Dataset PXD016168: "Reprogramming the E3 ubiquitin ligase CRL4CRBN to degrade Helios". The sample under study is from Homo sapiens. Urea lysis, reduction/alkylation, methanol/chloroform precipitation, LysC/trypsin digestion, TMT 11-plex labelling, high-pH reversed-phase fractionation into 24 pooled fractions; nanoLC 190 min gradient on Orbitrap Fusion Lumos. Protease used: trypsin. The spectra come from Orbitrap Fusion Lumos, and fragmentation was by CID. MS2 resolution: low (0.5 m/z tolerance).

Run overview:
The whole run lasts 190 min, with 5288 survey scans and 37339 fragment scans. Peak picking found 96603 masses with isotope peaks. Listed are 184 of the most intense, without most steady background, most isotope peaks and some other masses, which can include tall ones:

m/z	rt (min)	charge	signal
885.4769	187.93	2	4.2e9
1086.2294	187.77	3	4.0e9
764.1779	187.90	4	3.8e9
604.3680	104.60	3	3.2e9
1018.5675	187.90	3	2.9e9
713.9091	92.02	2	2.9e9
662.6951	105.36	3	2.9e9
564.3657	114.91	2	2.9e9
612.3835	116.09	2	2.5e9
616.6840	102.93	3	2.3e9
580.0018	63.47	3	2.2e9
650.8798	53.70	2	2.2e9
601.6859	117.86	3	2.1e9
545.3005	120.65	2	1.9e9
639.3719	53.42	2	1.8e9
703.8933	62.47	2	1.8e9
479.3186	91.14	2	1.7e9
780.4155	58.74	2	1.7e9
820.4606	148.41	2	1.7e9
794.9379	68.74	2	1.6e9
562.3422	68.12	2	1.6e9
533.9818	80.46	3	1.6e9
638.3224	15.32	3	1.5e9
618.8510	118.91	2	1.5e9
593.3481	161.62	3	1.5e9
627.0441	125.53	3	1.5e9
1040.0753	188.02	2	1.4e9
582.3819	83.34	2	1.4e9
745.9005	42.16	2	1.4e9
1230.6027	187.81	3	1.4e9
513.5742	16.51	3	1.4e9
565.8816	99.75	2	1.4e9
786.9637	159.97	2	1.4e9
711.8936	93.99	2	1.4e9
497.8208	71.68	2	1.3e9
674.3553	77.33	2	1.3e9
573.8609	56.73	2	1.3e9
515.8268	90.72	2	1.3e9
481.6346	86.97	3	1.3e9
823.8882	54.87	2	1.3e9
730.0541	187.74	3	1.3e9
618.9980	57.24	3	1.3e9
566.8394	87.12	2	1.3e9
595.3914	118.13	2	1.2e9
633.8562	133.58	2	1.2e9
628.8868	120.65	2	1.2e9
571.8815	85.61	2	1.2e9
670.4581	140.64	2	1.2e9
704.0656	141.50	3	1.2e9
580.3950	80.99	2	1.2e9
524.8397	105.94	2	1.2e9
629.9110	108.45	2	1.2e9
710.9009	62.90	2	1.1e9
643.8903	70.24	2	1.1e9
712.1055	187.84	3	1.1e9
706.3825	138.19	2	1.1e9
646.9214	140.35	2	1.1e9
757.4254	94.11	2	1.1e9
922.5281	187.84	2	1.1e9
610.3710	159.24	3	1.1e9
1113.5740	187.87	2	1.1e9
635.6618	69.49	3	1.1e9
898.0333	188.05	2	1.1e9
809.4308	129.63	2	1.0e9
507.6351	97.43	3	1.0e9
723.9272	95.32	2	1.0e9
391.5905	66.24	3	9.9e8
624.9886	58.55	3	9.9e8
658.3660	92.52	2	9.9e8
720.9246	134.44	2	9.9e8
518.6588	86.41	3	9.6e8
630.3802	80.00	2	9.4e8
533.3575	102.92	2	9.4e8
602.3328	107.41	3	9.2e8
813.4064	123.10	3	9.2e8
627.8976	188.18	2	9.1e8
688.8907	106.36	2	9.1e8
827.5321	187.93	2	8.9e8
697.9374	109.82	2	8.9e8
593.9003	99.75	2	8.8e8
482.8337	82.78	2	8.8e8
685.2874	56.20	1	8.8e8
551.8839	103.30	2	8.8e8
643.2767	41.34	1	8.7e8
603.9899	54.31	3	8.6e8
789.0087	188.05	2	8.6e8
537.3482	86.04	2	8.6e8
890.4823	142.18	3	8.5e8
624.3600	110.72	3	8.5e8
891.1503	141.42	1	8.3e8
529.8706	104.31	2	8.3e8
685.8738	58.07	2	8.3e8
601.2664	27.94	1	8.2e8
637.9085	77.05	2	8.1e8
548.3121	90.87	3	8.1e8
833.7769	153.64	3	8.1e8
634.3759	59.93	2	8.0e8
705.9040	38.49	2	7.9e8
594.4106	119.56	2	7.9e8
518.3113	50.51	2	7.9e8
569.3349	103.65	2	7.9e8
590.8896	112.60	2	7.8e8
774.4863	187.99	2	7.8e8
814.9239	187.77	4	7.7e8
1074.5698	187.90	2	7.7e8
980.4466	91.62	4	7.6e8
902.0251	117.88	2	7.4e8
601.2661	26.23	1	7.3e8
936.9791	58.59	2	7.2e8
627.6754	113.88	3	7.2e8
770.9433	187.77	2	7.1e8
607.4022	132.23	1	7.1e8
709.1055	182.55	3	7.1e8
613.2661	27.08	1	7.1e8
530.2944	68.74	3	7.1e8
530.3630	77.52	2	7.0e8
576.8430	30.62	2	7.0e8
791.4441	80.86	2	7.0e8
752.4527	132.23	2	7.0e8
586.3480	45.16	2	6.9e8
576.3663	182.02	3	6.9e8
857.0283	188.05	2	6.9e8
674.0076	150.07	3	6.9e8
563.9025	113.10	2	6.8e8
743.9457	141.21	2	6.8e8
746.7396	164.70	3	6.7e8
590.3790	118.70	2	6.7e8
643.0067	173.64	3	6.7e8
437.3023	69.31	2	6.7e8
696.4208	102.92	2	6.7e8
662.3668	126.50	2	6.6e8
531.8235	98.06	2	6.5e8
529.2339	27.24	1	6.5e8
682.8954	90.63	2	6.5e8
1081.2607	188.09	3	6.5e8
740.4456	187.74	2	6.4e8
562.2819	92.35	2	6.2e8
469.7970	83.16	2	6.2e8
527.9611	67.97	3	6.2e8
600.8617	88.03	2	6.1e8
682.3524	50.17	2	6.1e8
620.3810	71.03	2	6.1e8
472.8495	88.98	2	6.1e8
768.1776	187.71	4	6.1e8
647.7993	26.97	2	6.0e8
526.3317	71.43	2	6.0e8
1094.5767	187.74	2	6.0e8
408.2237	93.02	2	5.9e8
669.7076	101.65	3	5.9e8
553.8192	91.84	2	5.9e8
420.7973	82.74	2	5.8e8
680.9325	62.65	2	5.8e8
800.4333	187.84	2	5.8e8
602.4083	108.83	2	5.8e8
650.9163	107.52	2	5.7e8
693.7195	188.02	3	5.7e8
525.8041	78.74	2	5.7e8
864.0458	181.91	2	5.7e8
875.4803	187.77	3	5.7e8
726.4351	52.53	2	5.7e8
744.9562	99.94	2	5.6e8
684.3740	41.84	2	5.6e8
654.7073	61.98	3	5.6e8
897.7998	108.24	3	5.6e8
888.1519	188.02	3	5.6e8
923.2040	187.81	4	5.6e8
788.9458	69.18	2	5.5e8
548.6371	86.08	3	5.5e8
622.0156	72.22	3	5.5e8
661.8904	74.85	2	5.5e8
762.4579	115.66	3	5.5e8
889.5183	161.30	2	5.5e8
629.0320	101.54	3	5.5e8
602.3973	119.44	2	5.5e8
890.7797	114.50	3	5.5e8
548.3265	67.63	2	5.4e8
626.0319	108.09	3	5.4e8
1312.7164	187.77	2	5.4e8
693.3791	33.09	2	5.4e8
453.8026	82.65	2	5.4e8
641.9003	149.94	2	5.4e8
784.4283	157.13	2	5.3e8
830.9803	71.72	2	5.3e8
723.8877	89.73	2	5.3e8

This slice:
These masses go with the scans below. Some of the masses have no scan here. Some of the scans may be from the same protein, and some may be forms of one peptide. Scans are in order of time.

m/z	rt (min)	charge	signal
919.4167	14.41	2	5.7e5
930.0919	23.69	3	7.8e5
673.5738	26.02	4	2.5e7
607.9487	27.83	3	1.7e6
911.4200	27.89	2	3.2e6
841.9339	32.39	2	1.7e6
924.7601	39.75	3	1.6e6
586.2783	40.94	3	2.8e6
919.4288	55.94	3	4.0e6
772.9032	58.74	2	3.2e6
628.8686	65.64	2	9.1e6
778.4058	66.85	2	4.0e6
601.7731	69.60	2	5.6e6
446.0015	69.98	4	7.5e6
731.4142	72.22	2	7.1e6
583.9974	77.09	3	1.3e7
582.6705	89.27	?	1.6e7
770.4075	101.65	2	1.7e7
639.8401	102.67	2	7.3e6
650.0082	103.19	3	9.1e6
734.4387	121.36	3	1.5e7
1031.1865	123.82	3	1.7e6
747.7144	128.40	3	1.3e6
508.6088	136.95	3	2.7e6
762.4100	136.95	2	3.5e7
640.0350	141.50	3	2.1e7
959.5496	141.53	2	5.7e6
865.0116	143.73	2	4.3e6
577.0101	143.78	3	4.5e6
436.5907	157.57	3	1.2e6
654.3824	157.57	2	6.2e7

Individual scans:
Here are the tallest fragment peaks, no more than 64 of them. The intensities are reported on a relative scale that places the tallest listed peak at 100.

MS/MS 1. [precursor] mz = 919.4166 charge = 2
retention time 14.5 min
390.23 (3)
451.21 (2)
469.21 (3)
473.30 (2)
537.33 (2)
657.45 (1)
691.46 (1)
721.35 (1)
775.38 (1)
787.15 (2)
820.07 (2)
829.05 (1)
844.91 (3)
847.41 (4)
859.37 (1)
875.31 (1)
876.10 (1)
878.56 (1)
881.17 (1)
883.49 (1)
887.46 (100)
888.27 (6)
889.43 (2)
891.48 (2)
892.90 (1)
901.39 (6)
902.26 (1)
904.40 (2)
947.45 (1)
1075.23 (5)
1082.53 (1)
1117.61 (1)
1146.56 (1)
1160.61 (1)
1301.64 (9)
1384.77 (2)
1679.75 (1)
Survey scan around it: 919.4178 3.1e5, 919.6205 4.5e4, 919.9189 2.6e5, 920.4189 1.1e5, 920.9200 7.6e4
Ions assigned: 390.23 (b1); 537.33 (b2); 721.35 (b4); 891.48 (y8); 947.45 (b6); 1146.56 (b8); 1301.64 (y12)
Peptide candidates:
#1 (+229.16)-C(+57.02)M(+15.99)PSPEAQSEETAR | highly likely, 90%

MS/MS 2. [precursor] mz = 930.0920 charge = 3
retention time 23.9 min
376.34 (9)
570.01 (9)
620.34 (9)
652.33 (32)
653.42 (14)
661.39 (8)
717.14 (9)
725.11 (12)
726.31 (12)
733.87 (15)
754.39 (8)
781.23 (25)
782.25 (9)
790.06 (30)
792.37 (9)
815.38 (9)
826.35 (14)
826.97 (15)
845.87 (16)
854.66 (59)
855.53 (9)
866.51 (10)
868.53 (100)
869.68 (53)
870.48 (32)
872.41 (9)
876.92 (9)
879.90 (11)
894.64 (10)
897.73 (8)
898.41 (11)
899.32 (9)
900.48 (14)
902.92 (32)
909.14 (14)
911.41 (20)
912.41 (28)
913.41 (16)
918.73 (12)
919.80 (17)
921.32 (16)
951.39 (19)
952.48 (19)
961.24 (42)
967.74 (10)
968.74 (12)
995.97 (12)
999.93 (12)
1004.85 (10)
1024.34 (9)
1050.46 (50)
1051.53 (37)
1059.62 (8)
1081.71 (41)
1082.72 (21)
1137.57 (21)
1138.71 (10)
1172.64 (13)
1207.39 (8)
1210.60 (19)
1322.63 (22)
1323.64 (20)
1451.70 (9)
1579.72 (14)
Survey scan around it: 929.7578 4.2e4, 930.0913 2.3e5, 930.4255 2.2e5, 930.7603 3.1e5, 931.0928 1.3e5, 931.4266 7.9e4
Ions assigned: 376.34 (y1); 620.34 (b4); 652.33 (y3); 653.42 (y3 M+1); 726.31 (b12++); 733.87 (y11++); 790.06 (b13++); 826.35 (y13++); 854.66 (b14++); 868.53 (y5); 869.68 (y5 M+1); 911.41 (b16++); 919.80 (y15++); 951.39 (b7); 961.24 (b17++); 999.93 (y16++); 1050.46 (b8); 1051.53 (b8 M+1); 1081.71 (y8); 1082.72 (y8 M+1); 1137.57 (b9); 1138.71 (b9 M+1); 1210.60 (y9); 1322.63 (b11); 1323.64 (b11 M+1)
Peptide candidates:
#1 (+229.16)-AGDM(+15.99)GNC(+57.02)VSGQQQEGGVSEEM(+15.99)K(+229.16) | almost certain, 99%

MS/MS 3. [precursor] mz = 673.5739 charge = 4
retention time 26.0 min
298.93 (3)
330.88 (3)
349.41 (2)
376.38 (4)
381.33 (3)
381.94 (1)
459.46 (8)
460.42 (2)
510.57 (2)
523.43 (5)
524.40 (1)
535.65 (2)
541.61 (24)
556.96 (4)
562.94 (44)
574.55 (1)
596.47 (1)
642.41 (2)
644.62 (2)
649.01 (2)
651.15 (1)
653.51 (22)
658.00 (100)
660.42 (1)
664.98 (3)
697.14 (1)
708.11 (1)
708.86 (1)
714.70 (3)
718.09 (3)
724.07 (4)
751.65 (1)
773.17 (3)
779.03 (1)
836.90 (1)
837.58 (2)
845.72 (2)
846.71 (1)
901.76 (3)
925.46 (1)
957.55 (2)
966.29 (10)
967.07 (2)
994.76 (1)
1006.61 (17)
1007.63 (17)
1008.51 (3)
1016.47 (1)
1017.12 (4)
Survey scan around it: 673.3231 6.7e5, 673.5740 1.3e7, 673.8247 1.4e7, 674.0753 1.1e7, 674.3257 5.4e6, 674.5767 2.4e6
Ions assigned: 330.88 (y3++); 376.38 (y1); 381.33 (y4++); 523.43 (y2); 524.40 (y2 M+1); 562.94 (y11+++); 642.41 (y3-H2O); 966.29 (b14++); 1006.61 (b7)
Peptide candidates:
#1 (+229.16)-EQSIFGDHRDEEEETHM(+15.99)K(+229.16) | almost certain, 99%

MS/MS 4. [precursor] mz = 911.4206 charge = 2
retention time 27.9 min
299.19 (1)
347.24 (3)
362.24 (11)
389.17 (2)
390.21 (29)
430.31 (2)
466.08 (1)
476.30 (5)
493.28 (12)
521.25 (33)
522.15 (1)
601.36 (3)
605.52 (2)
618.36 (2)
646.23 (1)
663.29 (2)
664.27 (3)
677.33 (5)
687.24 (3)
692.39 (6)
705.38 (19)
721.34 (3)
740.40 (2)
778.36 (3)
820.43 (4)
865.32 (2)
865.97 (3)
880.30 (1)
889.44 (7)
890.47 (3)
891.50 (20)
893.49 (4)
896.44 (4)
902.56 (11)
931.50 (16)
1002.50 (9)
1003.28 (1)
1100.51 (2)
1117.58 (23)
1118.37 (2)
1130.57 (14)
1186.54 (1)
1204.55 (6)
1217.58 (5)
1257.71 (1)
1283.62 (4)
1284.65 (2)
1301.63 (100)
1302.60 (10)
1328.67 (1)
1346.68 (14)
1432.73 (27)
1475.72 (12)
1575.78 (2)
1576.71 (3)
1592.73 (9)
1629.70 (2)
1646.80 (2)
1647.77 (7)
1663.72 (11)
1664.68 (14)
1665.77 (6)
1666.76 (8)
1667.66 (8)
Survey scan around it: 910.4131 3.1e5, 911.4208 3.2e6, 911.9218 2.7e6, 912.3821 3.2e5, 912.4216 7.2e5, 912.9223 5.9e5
Relative to scan 1, this peptide measures about 15.99 Da lighter. Recurring here: scan 1's b1, y8 and y12. Moved by the same mass: that scan's b2 to 521.25, b4 to 705.38, b6 to 931.50, b8 to 1130.57.
Ions assigned: 347.24 (y3); 362.24 (a1); 390.21 (b1); 476.30 (y4); 493.28 (a2); 521.25 (b2); 522.15 (b2 M+1); 601.36 (b3-NH3); 618.36 (b3); 677.33 (a4); 687.24 (b4-H2O); 692.39 (y6); 705.38 (b4); 820.43 (y7); 891.50 (y8); 902.56 (precursor-H2O++); 931.50 (b6); 1002.50 (b7); 1117.58 (y10); 1130.57 (b8); 1204.55 (y11); 1217.58 (b9); 1283.62 (y12-H2O); 1301.63 (y12); 1302.60 (y12 M+1); 1328.67 (b10-H2O); 1346.68 (b10); 1432.73 (y13); 1475.72 (b11); 1576.71 (b12); 1647.77 (b13)
Peptide candidates:
#1 (+229.16)-C(+57.02)MPSPEAQSEETAR | almost certain, 99%

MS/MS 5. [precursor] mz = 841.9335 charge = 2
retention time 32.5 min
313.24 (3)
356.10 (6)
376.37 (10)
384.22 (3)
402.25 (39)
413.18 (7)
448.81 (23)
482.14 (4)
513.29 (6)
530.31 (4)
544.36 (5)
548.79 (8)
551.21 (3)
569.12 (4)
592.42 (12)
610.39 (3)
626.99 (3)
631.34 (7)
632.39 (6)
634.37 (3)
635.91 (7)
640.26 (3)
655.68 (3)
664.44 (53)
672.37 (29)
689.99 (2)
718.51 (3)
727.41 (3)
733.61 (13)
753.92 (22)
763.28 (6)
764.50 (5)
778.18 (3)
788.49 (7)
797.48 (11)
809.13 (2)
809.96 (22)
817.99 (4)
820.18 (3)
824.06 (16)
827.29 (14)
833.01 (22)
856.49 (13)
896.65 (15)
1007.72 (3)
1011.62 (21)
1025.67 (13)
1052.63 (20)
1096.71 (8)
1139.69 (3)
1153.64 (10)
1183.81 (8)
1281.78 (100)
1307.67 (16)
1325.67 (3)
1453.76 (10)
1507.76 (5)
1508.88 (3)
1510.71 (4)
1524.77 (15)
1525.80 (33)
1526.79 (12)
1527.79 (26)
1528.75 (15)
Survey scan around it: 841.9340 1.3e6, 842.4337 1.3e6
Ions assigned: 384.22 (y5-H2O); 402.25 (y5); 513.29 (y6-NH3); 530.31 (y6); 544.36 (b3); 631.34 (y7); 672.37 (b4); 833.01 (precursor-H2O++); 856.49 (b6); 1011.62 (y11); 1052.63 (b8); 1139.69 (y12); 1153.64 (b9); 1281.78 (b10)
Peptide candidates:
#1 (+229.16)-DQAQPSPVTQPGASA | highly likely, 90%

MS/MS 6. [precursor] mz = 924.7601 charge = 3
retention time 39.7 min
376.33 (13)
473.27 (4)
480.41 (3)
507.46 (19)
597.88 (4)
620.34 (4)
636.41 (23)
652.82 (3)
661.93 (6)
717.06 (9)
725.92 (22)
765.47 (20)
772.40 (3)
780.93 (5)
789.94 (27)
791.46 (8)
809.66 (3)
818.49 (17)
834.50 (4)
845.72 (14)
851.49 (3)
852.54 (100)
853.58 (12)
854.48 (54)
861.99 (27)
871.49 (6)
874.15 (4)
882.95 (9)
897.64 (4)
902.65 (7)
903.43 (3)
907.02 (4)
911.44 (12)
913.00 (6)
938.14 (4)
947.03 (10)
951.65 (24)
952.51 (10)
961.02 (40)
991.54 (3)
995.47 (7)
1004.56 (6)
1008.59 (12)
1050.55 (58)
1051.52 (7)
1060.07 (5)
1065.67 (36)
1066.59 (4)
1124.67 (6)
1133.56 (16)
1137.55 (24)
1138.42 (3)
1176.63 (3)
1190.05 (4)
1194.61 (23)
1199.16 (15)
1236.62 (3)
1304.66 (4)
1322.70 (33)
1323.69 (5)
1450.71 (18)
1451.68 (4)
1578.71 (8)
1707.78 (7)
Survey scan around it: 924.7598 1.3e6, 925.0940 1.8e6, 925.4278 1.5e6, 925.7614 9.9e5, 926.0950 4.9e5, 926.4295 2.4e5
Against scan 2, this peptide measures about 16.00 Da lighter. Shared peaks include that scan's b4, b8, b9, b14++, b17++ and y1. Shifted by that mass, divided by the ion's charge: scan 2's y3 to 636.41, y5 to 852.54, y8 to 1065.67, y13++ to 818.49.
Ions assigned: 376.33 (y1); 473.27 (b3); 507.46 (y2); 620.34 (b4); 636.41 (y3); 717.06 (b12-H2O++ or y11-H2O++); 725.92 (y11++ or b12++); 765.47 (y4); 789.94 (y12++ or b13++); 791.46 (b6); 809.66 (y13-H2O++); 818.49 (y13++); 834.50 (y5-H2O); 845.72 (b14-H2O++); 852.54 (y5); 853.58 (y5 M+1); 854.48 (b14++); 861.99 (y14++); 874.15 (b15-H2O++); 882.95 (b15++); 911.44 (b16++ or y15++); 951.65 (y6); 952.51 (y6 M+1); 961.02 (b17++); 995.47 (b18-H2O++); 1004.56 (b18++); 1008.59 (y7); 1050.55 (b8); 1051.52 (b8 M+1); 1060.07 (b19-H2O++); 1065.67 (y8); 1066.59 (y8 M+1); 1124.67 (b20-H2O++); 1133.56 (b20++); 1137.55 (b9); 1138.42 (b9 M+1); 1190.05 (b21-H2O++); 1194.61 (b10 or y9); 1199.16 (b21++ or y20-H2O++); 1236.62 (y21++); 1322.70 (y10); 1323.69 (y10 M+1); 1450.71 (b12 or y11); 1707.78 (b14)
Peptide candidates:
#1 (+229.16)-AGDM(+15.99)GNC(+57.02)VSGQQQEGGVSEEMK(+229.16) | almost certain, 99%

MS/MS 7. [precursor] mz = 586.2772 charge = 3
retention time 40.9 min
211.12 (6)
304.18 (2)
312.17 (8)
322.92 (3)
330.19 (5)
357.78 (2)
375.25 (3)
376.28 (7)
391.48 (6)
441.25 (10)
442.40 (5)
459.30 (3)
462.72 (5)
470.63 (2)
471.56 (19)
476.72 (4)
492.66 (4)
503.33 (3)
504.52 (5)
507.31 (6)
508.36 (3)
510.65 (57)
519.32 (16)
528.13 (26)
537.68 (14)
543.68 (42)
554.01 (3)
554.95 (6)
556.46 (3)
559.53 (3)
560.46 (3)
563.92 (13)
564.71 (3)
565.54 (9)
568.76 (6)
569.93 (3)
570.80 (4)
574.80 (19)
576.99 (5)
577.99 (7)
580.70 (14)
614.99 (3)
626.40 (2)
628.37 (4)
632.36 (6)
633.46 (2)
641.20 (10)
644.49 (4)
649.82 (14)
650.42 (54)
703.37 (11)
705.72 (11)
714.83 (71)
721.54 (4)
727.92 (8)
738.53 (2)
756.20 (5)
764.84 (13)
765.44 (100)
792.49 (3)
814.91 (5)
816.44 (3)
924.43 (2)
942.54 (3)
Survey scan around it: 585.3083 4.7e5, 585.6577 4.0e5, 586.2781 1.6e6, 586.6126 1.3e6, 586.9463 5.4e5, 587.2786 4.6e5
Ions assigned: 211.12 (b2-H2O); 312.17 (b3-H2O); 330.19 (b3); 376.28 (y1); 441.25 (b4-H2O); 459.30 (b4); 471.56 (y5++); 507.31 (y2); 510.65 (y10+++); 528.13 (y6++); 543.68 (y11+++); 580.70 (precursor-H2O+++); 641.20 (y8-H2O++ or y8-NH3++); 644.49 (y3); 649.82 (y8++); 703.37 (b6); 714.83 (y9++); 764.84 (y10++); 816.44 (b7)
Peptide candidates:
#1 (+42.01)-SVTEEDLC(+57.02)HHMK(+229.16) | almost certain, 99%

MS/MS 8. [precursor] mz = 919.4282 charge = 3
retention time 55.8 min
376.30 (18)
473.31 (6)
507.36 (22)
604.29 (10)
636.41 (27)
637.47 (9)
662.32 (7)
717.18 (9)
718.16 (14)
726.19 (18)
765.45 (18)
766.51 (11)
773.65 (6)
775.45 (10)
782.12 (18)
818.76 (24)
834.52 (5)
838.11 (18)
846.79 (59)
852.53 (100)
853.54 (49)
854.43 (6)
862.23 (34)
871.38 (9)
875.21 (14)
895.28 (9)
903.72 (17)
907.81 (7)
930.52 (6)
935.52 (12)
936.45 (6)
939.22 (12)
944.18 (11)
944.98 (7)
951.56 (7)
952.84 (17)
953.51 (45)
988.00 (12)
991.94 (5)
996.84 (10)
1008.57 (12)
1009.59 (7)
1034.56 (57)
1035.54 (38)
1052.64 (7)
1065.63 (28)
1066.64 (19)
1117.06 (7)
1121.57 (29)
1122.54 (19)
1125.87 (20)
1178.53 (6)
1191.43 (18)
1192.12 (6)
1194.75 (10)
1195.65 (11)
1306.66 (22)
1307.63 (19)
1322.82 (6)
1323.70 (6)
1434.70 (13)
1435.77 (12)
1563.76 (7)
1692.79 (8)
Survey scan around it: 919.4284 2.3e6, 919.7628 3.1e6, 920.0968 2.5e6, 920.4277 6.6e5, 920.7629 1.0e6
Compared with scan 6, this peptide measures about 16.00 Da lighter. The peaks in common include scan 6's y4, y5, y6, y7, y8, y10, y13++ and y14++. Shifted by that mass, divided by the ion's charge: scan 6's b4 to 604.29, b6 to 775.45, b8 to 1034.56, b9 to 1121.57, b14++ to 846.79.
Ions assigned: 376.30 (y1); 473.31 (b3); 507.36 (y2); 604.29 (b4); 636.41 (y3); 637.47 (y3 M+1); 718.16 (b12++); 726.19 (y11++); 765.45 (y4); 766.51 (y4 M+1); 775.45 (b6); 782.12 (b13++); 818.76 (y13++); 834.52 (y5-H2O); 846.79 (b14++); 852.53 (y5); 853.54 (y5 M+1); 862.23 (y14++); 875.21 (b15++); 903.72 (b16++); 935.52 (b7); 936.45 (b7 M+1); 944.18 (b17-H2O++); 951.56 (y6); 952.84 (b17++); 991.94 (y16++); 996.84 (b18++); 1008.57 (y7); 1009.59 (y7 M+1); 1034.56 (b8); 1035.54 (b8 M+1); 1065.63 (y8); 1066.64 (y8 M+1); 1121.57 (b9); 1122.54 (b9 M+1); 1125.87 (b20++); 1178.53 (b10); 1194.75 (y9); 1306.66 (b11); 1307.63 (b11 M+1); 1322.82 (y10); 1323.70 (y10 M+1); 1434.70 (b12); 1435.77 (b12 M+1)
Peptide candidates:
#1 (+229.16)-AGDMGNC(+57.02)VSGQQQEGGVSEEMK(+229.16) | almost certain, 99%

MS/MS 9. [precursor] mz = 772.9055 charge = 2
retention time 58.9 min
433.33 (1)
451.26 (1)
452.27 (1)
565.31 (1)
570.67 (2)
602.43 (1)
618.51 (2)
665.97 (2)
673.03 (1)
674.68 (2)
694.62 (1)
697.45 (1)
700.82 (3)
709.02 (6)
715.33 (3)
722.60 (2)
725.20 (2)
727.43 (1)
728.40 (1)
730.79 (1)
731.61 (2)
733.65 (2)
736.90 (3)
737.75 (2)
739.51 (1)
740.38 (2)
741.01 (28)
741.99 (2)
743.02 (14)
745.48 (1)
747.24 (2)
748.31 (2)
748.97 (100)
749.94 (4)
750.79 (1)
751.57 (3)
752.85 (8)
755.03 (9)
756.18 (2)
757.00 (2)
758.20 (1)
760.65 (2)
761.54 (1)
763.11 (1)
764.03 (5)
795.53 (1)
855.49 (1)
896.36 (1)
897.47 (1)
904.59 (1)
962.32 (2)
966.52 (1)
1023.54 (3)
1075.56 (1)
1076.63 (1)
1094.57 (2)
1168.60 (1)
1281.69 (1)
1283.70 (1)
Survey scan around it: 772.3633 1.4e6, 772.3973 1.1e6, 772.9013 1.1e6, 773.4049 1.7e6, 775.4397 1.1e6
Ions assigned: none
Peptide candidates: no confident match

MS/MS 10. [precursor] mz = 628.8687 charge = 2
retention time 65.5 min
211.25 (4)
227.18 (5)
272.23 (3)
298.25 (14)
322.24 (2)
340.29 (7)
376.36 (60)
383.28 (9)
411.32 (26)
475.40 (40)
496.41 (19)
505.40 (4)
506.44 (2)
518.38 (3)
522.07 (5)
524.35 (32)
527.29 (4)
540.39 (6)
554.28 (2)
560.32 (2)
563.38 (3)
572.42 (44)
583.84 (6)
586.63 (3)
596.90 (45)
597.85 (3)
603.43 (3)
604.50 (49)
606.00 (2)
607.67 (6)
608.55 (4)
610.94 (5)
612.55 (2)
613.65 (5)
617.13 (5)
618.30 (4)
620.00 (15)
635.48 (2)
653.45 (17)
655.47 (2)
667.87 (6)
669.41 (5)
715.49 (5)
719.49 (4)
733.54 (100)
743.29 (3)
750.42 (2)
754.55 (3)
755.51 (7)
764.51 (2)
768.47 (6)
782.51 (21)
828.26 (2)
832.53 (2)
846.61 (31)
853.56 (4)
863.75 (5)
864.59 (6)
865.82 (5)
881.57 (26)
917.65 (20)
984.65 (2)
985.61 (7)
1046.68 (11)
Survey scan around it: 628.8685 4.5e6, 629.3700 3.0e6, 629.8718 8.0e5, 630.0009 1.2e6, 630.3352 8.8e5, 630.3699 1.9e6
Ions assigned: 211.25 (b2); 322.24 (b3-H2O); 340.29 (b3); 376.36 (y1); 383.28 (a4); 411.32 (b4); 475.40 (y2); 496.41 (a5); 572.42 (y8++); 604.50 (y3); 620.00 (precursor-H2O++); 635.48 (b6-H2O); 653.45 (b6); 715.49 (y4-H2O); 733.54 (y4); 764.51 (b7-H2O); 782.51 (b7); 846.61 (y5); 853.56 (a8); 881.57 (b8); 917.65 (y6); 1046.68 (y7)
Peptide candidates:
#1 LPEAIEEVK(+229.16) | almost certain, 99%

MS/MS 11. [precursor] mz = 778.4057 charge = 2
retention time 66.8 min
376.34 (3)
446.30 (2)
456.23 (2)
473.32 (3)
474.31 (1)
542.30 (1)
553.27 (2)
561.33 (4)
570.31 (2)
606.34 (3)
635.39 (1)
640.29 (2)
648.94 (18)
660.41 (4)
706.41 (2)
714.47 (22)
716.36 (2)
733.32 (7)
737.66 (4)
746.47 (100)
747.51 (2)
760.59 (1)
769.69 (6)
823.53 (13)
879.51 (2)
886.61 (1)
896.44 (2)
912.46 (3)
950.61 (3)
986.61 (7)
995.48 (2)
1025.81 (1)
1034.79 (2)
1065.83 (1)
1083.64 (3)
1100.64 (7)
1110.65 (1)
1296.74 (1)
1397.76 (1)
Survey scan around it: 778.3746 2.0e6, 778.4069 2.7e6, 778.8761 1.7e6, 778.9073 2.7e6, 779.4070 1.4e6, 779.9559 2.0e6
Ions assigned: 376.34 (y1); 473.32 (b2-H2O); 606.34 (b3); 769.69 (precursor-H2O++); 950.61 (y6)
Peptide candidates:
#1 (+229.16)-NM(+15.99)DIAM(+15.99)GWK(+229.16) | about even, 60%

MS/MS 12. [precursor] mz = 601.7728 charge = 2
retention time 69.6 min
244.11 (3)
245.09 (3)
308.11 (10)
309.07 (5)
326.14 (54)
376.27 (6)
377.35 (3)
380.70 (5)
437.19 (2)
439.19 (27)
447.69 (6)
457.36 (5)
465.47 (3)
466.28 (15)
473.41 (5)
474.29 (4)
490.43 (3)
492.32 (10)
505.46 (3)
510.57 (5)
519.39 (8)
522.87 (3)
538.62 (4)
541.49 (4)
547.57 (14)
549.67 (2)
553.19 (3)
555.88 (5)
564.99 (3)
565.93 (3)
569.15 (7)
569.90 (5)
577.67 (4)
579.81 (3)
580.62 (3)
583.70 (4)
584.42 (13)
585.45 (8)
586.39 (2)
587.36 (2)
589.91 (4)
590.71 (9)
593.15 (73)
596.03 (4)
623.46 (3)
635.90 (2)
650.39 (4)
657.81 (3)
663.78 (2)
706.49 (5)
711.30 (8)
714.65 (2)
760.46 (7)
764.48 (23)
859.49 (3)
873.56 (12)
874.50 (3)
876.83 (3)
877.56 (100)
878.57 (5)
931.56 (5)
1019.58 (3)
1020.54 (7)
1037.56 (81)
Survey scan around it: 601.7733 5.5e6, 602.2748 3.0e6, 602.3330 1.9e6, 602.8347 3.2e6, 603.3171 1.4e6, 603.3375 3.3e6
Ions assigned: 308.11 (y2-H2O); 326.14 (y2); 439.19 (y3); 492.32 (b2); 553.19 (y4); 593.15 (precursor-H2O++); 650.39 (b4); 711.30 (y6); 764.48 (b5); 859.49 (b6-H2O); 877.56 (b6); 878.57 (b6 M+1); 1019.58 (b7-H2O); 1020.54 (b7-NH3); 1037.56 (b7)
Peptide candidates:
#1 (+229.16)-FDTGNLC(+57.02)M(+15.99) | almost certain, 99%

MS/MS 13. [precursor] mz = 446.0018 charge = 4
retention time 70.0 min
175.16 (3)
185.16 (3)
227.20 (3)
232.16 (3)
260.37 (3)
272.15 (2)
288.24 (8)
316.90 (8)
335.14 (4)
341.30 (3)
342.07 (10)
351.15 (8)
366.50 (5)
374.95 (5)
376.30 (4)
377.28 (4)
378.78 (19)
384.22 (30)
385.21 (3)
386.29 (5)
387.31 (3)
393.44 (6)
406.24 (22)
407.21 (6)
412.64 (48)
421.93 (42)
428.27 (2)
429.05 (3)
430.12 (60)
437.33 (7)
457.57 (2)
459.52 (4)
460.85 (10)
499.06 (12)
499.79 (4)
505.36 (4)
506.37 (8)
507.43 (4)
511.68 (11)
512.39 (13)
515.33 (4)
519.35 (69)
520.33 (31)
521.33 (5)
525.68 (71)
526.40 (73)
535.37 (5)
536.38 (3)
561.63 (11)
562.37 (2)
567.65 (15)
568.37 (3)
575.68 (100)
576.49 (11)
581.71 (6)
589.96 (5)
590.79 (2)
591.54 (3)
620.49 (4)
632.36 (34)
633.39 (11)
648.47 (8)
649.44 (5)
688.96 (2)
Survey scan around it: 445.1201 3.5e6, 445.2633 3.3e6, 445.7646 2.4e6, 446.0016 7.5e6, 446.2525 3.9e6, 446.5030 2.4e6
Ions assigned: 175.16 (y1); 335.14 (y2); 351.15 (b8+++); 378.78 (y10+++); 384.22 (b9+++); 406.24 (y3); 407.21 (y3 M+1); 421.93 (b6++ or b10+++); 499.06 (y9++); 519.35 (y4); 520.33 (y4 M+1); 525.68 (b8++); 535.37 (b3); 567.65 (y10++); 575.68 (b9++); 632.36 (y5); 633.39 (y5 M+1); 648.47 (b4)
Peptide candidates:
#1 (+229.16)-SFALHGAHVILAC(+57.02)R | almost certain, 99%

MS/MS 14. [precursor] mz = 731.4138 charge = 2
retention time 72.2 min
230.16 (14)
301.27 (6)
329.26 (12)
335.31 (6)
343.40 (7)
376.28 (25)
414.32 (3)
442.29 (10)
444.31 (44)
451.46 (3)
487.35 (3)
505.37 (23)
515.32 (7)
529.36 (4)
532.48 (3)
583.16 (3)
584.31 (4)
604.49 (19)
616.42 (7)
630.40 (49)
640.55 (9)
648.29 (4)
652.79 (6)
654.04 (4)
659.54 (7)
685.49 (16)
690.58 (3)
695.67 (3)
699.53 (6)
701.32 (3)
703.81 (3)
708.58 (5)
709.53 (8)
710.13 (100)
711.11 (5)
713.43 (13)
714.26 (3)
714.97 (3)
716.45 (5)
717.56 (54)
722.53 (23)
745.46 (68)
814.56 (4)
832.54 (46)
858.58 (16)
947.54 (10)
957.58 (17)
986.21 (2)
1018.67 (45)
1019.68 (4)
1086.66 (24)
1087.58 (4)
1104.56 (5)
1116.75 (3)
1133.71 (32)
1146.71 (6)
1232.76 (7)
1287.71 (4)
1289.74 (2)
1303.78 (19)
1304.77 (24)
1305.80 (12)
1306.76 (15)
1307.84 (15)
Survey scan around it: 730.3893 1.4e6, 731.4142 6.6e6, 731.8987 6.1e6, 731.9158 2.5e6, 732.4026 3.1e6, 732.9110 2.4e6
Ions assigned: 301.27 (a1); 329.26 (b1); 376.28 (y1); 444.31 (b2); 505.37 (y2); 515.32 (b3); 604.49 (y3); 630.40 (b4); 699.53 (y4-H2O); 717.56 (y4); 722.53 (precursor-H2O++); 745.46 (b5); 814.56 (y5-H2O); 832.54 (y5); 858.58 (b6); 947.54 (y6); 957.58 (b7); 1018.67 (y7); 1019.68 (y7 M+1); 1086.66 (b8); 1087.58 (b8 M+1); 1133.71 (y8)
Peptide candidates:
#1 (+229.16)-VDADDIVEK(+229.16) | almost certain, 99%

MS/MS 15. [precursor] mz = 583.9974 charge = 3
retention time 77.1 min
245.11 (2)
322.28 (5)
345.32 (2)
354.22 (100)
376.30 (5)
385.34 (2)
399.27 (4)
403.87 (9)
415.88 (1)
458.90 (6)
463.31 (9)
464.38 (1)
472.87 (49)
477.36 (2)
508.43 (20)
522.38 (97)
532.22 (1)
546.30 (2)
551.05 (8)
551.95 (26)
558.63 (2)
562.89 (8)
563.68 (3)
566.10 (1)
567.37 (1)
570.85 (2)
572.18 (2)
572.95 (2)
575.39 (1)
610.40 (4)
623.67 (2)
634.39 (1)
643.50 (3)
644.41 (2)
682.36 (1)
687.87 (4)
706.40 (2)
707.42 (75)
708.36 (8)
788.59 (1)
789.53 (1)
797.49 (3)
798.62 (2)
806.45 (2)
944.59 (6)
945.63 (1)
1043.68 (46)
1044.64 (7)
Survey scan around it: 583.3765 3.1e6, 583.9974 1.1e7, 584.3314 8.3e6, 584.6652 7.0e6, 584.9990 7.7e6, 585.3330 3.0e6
Ions assigned: 354.22 (y4++); 376.30 (y1); 399.27 (b5++); 403.87 (y5++); 463.31 (y2); 472.87 (b6++); 522.38 (b7++); 610.40 (y3); 687.87 (b10++); 707.42 (y4); 708.36 (y4 M+1); 797.49 (b5); 798.62 (b5 M+1); 944.59 (b6); 945.63 (b6 M+1); 1043.68 (b7); 1044.64 (b7 M+1)
Peptide candidates:
#1 (+229.16)-PHVAYFVPM(+15.99)SK(+229.16) | almost certain, 99%

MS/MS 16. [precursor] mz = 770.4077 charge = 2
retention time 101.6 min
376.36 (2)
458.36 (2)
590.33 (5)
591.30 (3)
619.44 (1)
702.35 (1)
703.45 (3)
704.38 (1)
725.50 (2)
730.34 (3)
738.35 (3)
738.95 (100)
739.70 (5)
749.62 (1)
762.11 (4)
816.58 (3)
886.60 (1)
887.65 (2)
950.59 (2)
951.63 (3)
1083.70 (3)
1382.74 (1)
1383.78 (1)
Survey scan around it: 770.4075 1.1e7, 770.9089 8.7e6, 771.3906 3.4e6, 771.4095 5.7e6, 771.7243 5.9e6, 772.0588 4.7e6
Ions assigned: 376.36 (y1); 458.36 (b2-NH3); 590.33 (b3); 619.44 (y3); 703.45 (b4); 704.38 (b4 M+1)
Peptide candidates:
#1 (+229.16)-NMDIAM(+15.99)GWK(+229.16) | highly likely, 90%

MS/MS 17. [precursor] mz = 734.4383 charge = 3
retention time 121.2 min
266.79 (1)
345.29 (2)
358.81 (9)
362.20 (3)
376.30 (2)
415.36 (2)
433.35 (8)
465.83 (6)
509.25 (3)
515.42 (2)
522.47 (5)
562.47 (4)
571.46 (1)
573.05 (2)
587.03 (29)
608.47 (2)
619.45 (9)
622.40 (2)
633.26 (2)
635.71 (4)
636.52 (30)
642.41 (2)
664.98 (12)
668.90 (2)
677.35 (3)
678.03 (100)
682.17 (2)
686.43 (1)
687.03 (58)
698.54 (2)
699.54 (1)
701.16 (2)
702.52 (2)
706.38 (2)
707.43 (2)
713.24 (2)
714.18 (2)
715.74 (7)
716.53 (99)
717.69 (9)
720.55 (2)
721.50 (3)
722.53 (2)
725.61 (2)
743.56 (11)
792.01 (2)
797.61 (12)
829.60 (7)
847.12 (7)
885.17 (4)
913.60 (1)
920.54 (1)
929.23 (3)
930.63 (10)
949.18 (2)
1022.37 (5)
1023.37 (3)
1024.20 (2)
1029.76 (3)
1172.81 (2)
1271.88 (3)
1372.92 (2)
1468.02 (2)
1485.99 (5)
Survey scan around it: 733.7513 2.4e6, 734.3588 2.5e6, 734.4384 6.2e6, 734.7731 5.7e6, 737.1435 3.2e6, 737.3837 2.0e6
Ions assigned: 345.29 (b1); 358.81 (y5++); 376.30 (y1); 433.35 (y2); 522.47 (b5++); 562.47 (y3); 587.03 (b6++); 619.45 (y4); 636.52 (y10++ or b7++); 678.03 (b8-H2O++); 687.03 (b8++); 701.16 (y11++); 702.52 (b2); 716.53 (y5); 717.69 (y5 M+1); 743.56 (b9++); 829.60 (y6); 885.17 (b12++); 929.23 (y13++); 930.63 (y7 or b4); 1029.76 (y8); 1172.81 (b6); 1372.92 (b8); 1468.02 (b9-H2O); 1485.99 (b9)
Peptide candidates:
#1 (+229.16)-DK(+229.16)VELEVTLPGEGK(+229.16) | almost certain, 99%

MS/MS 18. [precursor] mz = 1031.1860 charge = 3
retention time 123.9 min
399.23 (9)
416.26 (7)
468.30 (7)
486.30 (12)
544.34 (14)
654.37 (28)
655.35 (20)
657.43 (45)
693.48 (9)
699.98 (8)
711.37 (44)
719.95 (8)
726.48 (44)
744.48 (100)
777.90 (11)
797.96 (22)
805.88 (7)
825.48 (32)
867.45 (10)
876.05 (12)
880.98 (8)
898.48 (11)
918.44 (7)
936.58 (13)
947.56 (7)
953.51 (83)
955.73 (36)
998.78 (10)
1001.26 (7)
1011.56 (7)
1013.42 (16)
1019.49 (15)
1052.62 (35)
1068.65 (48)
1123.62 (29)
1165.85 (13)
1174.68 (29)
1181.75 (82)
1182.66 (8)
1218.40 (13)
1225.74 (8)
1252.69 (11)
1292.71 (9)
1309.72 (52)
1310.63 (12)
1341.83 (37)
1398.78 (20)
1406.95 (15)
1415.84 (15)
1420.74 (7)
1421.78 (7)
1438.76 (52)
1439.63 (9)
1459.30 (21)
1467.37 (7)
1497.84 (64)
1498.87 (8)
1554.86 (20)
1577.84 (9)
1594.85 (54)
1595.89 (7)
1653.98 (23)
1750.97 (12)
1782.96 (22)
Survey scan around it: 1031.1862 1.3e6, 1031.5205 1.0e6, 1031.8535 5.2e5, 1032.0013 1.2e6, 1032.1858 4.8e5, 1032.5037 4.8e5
Ions assigned: 399.23 (y3); 416.26 (b2); 468.30 (y4-H2O); 486.30 (y4); 544.34 (b3); 654.37 (y6); 657.43 (b4); 693.48 (y7-H2O); 699.98 (b12++); 711.37 (y7); 719.95 (y14++); 726.48 (b5-H2O); 744.48 (b5); 777.90 (b14++); 797.96 (y16++); 825.48 (y8); 876.05 (y18++); 898.48 (b7); 953.51 (y9); 955.73 (y19++ or b8); 1011.56 (b19-H2O++); 1052.62 (y10); 1068.65 (b9); 1123.62 (y11); 1165.85 (y24-H2O++); 1174.68 (y24++); 1181.75 (b10); 1182.66 (b10 M+1); 1218.40 (y25++); 1252.69 (y12); 1292.71 (y13-NH3); 1309.72 (y13); 1310.63 (y13 M+1); 1341.83 (b11); 1398.78 (b12); 1406.95 (b27-H2O++); 1415.84 (b27++); 1420.74 (y14-H2O); 1421.78 (y14-H2O M+1); 1438.76 (y14); 1439.63 (y14 M+1); 1459.30 (b28++); 1497.84 (b13); 1498.87 (b13 M+1); 1554.86 (b14); 1594.85 (y16); 1595.89 (y16 M+1); 1653.98 (b15); 1750.97 (y18); 1782.96 (b16)
Peptide candidates:
#1 (+229.16)-GEQLSPGGLLC(+57.02)GVGVEGEAVQNGPASHSR | almost certain, 99%

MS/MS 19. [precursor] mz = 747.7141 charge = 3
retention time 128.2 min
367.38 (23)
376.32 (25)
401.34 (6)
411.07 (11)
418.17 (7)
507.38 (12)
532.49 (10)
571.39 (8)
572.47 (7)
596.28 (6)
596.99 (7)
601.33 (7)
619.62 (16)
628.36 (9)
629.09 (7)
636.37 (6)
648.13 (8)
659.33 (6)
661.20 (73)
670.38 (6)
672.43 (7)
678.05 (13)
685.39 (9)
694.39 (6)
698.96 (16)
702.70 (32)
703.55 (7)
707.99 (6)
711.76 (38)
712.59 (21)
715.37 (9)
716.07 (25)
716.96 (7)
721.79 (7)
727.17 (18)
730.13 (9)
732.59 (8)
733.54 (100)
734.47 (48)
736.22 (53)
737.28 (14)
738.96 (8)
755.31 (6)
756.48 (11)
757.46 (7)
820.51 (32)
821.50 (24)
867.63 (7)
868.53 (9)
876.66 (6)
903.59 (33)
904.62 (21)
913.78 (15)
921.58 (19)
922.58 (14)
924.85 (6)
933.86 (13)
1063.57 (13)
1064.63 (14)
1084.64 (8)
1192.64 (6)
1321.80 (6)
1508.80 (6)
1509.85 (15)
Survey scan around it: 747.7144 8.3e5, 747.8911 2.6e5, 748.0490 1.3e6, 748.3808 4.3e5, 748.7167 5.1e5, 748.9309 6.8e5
Ions assigned: 367.38 (y4++); 376.32 (y1); 411.07 (y5++); 507.38 (y2); 532.49 (b7++); 571.39 (b3); 596.28 (b8++); 636.37 (y3); 661.20 (b9++); 685.39 (b4); 702.70 (b10-H2O++); 711.76 (b10++); 715.37 (y4-H2O); 733.54 (y4); 734.47 (y4 M+1); 756.48 (b5); 820.51 (y5); 876.66 (y13-H2O++); 903.59 (b6); 904.62 (b6 M+1); 921.58 (y6); 922.58 (y6 M+1); 933.86 (b14++ or y14-NH3++); 1063.57 (b7); 1508.80 (b11)
Peptide candidates:
#1 (+229.16)-EIVNAFC(+57.02)QETSPEMK(+229.16) | almost certain, 99%

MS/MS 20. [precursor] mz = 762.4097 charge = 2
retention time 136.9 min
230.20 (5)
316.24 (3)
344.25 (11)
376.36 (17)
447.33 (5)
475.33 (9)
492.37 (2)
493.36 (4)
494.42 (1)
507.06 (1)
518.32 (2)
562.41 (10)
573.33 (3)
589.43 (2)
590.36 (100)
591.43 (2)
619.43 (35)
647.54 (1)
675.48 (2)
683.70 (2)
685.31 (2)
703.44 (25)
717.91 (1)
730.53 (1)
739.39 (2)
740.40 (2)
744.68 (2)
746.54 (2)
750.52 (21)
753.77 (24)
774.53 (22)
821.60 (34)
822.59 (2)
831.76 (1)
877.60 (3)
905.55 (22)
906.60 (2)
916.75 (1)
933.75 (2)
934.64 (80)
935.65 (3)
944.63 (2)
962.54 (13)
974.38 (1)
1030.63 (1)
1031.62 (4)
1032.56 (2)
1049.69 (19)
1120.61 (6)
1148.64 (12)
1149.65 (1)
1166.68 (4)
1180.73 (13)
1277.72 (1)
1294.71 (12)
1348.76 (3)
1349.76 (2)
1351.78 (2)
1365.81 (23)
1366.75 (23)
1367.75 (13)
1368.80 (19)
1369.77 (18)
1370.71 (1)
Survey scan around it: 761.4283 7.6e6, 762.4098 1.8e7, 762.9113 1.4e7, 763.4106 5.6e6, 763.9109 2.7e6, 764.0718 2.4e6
Relative to scan 16, the neutral mass is about 16.00 Da lighter. Recurring here: that scan's b3, b4, y1 and y3.
Ions assigned: 316.24 (a1); 344.25 (b1); 376.36 (y1); 447.33 (a2); 475.33 (b2); 562.41 (y2 or a3); 573.33 (b3-NH3); 590.36 (b3); 591.43 (b3 M+1); 619.43 (y3); 703.44 (b4); 750.52 (y4); 753.77 (precursor-H2O++); 774.53 (b5); 821.60 (y5); 822.59 (y5 M+1); 877.60 (a6); 905.55 (b6); 906.60 (b6 M+1); 934.64 (y6); 935.65 (y6 M+1); 962.54 (b7); 1031.62 (y7-H2O); 1049.69 (y7); 1120.61 (a8); 1148.64 (b8); 1149.65 (b8 M+1); 1180.73 (y8)
Peptide candidates:
#1 (+229.16)-NMDIAMGWK(+229.16) | almost certain, 99%

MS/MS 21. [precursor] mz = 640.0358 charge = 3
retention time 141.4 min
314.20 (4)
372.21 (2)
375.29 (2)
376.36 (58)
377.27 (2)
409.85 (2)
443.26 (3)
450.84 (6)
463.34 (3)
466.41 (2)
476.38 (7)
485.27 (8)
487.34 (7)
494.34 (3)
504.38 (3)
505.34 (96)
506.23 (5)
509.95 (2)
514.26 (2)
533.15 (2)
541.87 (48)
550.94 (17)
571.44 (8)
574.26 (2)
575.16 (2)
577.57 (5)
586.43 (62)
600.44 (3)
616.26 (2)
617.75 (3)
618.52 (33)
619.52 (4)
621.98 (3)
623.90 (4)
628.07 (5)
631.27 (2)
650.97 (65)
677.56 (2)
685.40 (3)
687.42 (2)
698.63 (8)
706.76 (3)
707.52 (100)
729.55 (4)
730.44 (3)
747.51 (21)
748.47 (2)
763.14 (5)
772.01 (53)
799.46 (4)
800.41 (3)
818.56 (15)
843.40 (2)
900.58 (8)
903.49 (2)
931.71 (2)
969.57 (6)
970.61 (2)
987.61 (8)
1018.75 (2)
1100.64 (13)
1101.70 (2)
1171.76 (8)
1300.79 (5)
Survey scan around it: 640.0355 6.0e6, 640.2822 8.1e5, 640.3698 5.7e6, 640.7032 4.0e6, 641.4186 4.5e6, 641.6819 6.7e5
Ions assigned: 376.36 (y1); 377.27 (y1 M+1); 409.85 (y5++); 450.84 (b6++); 466.41 (y6++); 487.34 (y2-H2O); 494.34 (b7++); 505.34 (y2); 506.23 (y2 M+1); 509.95 (y7++); 541.87 (b8-H2O++); 550.94 (b8++); 571.44 (b3); 586.43 (b9++); 600.44 (y3-H2O); 618.52 (y3); 619.52 (y3 M+1); 650.97 (b10++); 685.40 (b4); 698.63 (b11-H2O++); 707.52 (b11++); 729.55 (y4-H2O); 747.51 (y4); 748.47 (y4 M+1); 772.01 (b12++); 799.46 (b5); 800.41 (b5 M+1); 818.56 (y5); 900.58 (b6); 931.71 (y6); 969.57 (b7-H2O); 987.61 (b7); 1018.75 (y7); 1100.64 (b8); 1171.76 (b9); 1300.79 (b10)
Peptide candidates:
#1 (+229.16)-DIINNTSLAELEK(+229.16) | almost certain, 99%

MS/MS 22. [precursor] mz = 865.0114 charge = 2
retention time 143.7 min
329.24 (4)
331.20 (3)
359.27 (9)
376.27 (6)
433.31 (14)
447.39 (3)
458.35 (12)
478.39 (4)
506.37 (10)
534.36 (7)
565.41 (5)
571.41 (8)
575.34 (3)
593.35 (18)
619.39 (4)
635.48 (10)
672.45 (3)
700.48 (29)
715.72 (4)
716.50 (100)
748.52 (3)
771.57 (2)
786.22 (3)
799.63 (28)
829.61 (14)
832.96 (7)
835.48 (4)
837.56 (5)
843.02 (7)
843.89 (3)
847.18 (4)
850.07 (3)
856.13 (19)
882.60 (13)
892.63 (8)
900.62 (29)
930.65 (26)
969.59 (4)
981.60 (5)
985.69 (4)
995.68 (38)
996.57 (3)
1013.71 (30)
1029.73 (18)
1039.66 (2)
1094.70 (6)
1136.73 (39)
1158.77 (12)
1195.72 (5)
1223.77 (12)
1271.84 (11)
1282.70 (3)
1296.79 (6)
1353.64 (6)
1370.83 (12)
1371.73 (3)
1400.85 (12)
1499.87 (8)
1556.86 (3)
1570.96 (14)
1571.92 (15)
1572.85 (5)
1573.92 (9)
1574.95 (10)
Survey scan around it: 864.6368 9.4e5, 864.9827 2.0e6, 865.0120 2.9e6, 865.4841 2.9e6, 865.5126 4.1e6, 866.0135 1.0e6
Against scan 17, the neutral mass is about 472.28 Da lighter. The peaks in common include that scan's y1, y2, y4, y5, y6 and y8. Shifted by that mass: that scan's b6 to 700.48 (b4 here), b8 to 900.62 (b6 here), b9 to 1013.71 (b7 here).
Ions assigned: 329.24 (b1); 359.27 (y1-NH3); 376.27 (y1); 433.31 (y2); 458.35 (b2); 506.37 (y8-H2O++); 571.41 (b3); 619.39 (y4); 672.45 (a4); 700.48 (b4); 716.50 (y5); 771.57 (a5); 799.63 (b5); 829.61 (y6); 856.13 (precursor-H2O++); 882.60 (b6-H2O); 900.62 (b6); 930.65 (y7); 985.69 (a7); 995.68 (b7-H2O); 996.57 (b7-H2O M+1); 1013.71 (b7); 1029.73 (y8); 1158.77 (y9); 1271.84 (y10); 1296.79 (b10); 1400.85 (y11)
Peptide candidates:
#1 (+229.16)-VELEVTLPGEGK(+229.16) | almost certain, 99%

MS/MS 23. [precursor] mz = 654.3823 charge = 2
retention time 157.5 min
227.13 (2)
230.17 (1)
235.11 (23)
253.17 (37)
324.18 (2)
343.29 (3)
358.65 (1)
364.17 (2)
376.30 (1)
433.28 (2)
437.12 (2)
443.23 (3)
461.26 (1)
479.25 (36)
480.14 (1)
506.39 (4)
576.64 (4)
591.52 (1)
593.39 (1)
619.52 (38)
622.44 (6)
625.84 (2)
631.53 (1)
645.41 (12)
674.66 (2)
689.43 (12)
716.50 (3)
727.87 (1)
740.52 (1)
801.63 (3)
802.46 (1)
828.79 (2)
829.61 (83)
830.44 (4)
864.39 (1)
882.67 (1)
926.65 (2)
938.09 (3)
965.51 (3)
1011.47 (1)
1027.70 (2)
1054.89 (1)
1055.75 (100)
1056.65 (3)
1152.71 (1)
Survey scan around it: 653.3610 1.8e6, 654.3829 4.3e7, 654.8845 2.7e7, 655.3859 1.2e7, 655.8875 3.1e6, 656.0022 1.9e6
Ions assigned: 235.11 (y2-H2O); 253.17 (y2); 343.29 (b1); 479.25 (y4); 480.14 (y4 M+1); 506.39 (b2); 619.52 (b3); 645.41 (precursor-H2O++); 689.43 (y6); 716.50 (b4); 801.63 (a5); 829.61 (b5); 830.44 (b5 M+1); 926.65 (b6); 965.51 (y8); 1055.75 (b7); 1056.65 (b7 M+1); 1152.71 (b8)
Peptide candidates:
#1 (+229.16)-IYIPLPEPH | almost certain, 99%

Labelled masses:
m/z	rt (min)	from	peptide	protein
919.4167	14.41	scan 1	(+229.16)-C(+57.02)M(+15.99)PSPEAQSEETAR	WWOX
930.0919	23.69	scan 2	(+229.16)-AGDM(+15.99)GNC(+57.02)VSGQQQEGGVSEEM(+15.99)K(+229.16)	RFTN1
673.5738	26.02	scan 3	(+229.16)-EQSIFGDHRDEEEETHM(+15.99)K(+229.16)	DBN1
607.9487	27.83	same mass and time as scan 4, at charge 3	(+229.16)-C(+57.02)MPSPEAQSEETAR	WWOX
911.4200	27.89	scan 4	(+229.16)-C(+57.02)MPSPEAQSEETAR	WWOX
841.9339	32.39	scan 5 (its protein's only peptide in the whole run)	(+229.16)-DQAQPSPVTQPGASA	SPPL2B (rests on one peptide)
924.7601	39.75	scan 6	(+229.16)-AGDM(+15.99)GNC(+57.02)VSGQQQEGGVSEEMK(+229.16)	RFTN1
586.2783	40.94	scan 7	(+42.01)-SVTEEDLC(+57.02)HHMK(+229.16)	KIF18A
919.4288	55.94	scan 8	(+229.16)-AGDMGNC(+57.02)VSGQQQEGGVSEEMK(+229.16)	RFTN1
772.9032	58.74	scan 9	no label	-
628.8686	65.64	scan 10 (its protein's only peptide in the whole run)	LPEAIEEVK(+229.16)	GRHPR (rests on one peptide)
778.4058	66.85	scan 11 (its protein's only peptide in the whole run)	(+229.16)-NM(+15.99)DIAM(+15.99)GWK(+229.16) (uncertain)	TRMT10C, if the peptide is right (rests on one peptide)
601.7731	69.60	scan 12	(+229.16)-FDTGNLC(+57.02)M(+15.99)	RPS4X (or a close relative)
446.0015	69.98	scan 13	(+229.16)-SFALHGAHVILAC(+57.02)R	WWOX
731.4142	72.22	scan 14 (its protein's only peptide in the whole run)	(+229.16)-VDADDIVEK(+229.16)	EEIG2 (rests on one peptide)
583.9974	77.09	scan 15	(+229.16)-PHVAYFVPM(+15.99)SK(+229.16)	YARS1
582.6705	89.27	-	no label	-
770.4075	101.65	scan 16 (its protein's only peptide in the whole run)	(+229.16)-NMDIAM(+15.99)GWK(+229.16)	TRMT10C (rests on one peptide)
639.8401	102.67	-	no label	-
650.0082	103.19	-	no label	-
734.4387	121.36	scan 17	(+229.16)-DK(+229.16)VELEVTLPGEGK(+229.16)	AGO2
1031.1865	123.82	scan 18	(+229.16)-GEQLSPGGLLC(+57.02)GVGVEGEAVQNGPASHSR	RFTN1
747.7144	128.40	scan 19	(+229.16)-EIVNAFC(+57.02)QETSPEMK(+229.16)	FANCD2
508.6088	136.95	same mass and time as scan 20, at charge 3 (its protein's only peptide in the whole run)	(+229.16)-NMDIAMGWK(+229.16)	TRMT10C (rests on one peptide)
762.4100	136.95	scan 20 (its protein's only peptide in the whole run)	(+229.16)-NMDIAMGWK(+229.16)	TRMT10C (rests on one peptide)
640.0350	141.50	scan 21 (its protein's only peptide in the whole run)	(+229.16)-DIINNTSLAELEK(+229.16)	PARN (rests on one peptide)
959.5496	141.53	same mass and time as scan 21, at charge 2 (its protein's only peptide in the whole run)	(+229.16)-DIINNTSLAELEK(+229.16)	PARN (rests on one peptide)
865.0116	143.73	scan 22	(+229.16)-VELEVTLPGEGK(+229.16)	AGO2
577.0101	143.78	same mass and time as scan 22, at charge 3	(+229.16)-VELEVTLPGEGK(+229.16)	AGO2
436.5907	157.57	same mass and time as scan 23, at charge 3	(+229.16)-IYIPLPEPH	VPS4B
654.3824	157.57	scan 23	(+229.16)-IYIPLPEPH	VPS4B

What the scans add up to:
- Scans 1, 4 and 13: 2 peptides of WW domain-containing oxidoreductase (WWOX, Q9NZC7). These scans cover residues 143-156 and 382-395 of its 414 residues.
- Scans 2, 6, 8 and 18: 2 peptides of Raftlin (RFTN1, Q14699). These scans cover residues 488-509 and 517-545 of its 578 residues.
- Scans 17 and 22: 2 peptides of Protein argonaute-2 (AGO2, Q9UKV8). These scans cover residues 111-124 of its 859 residues.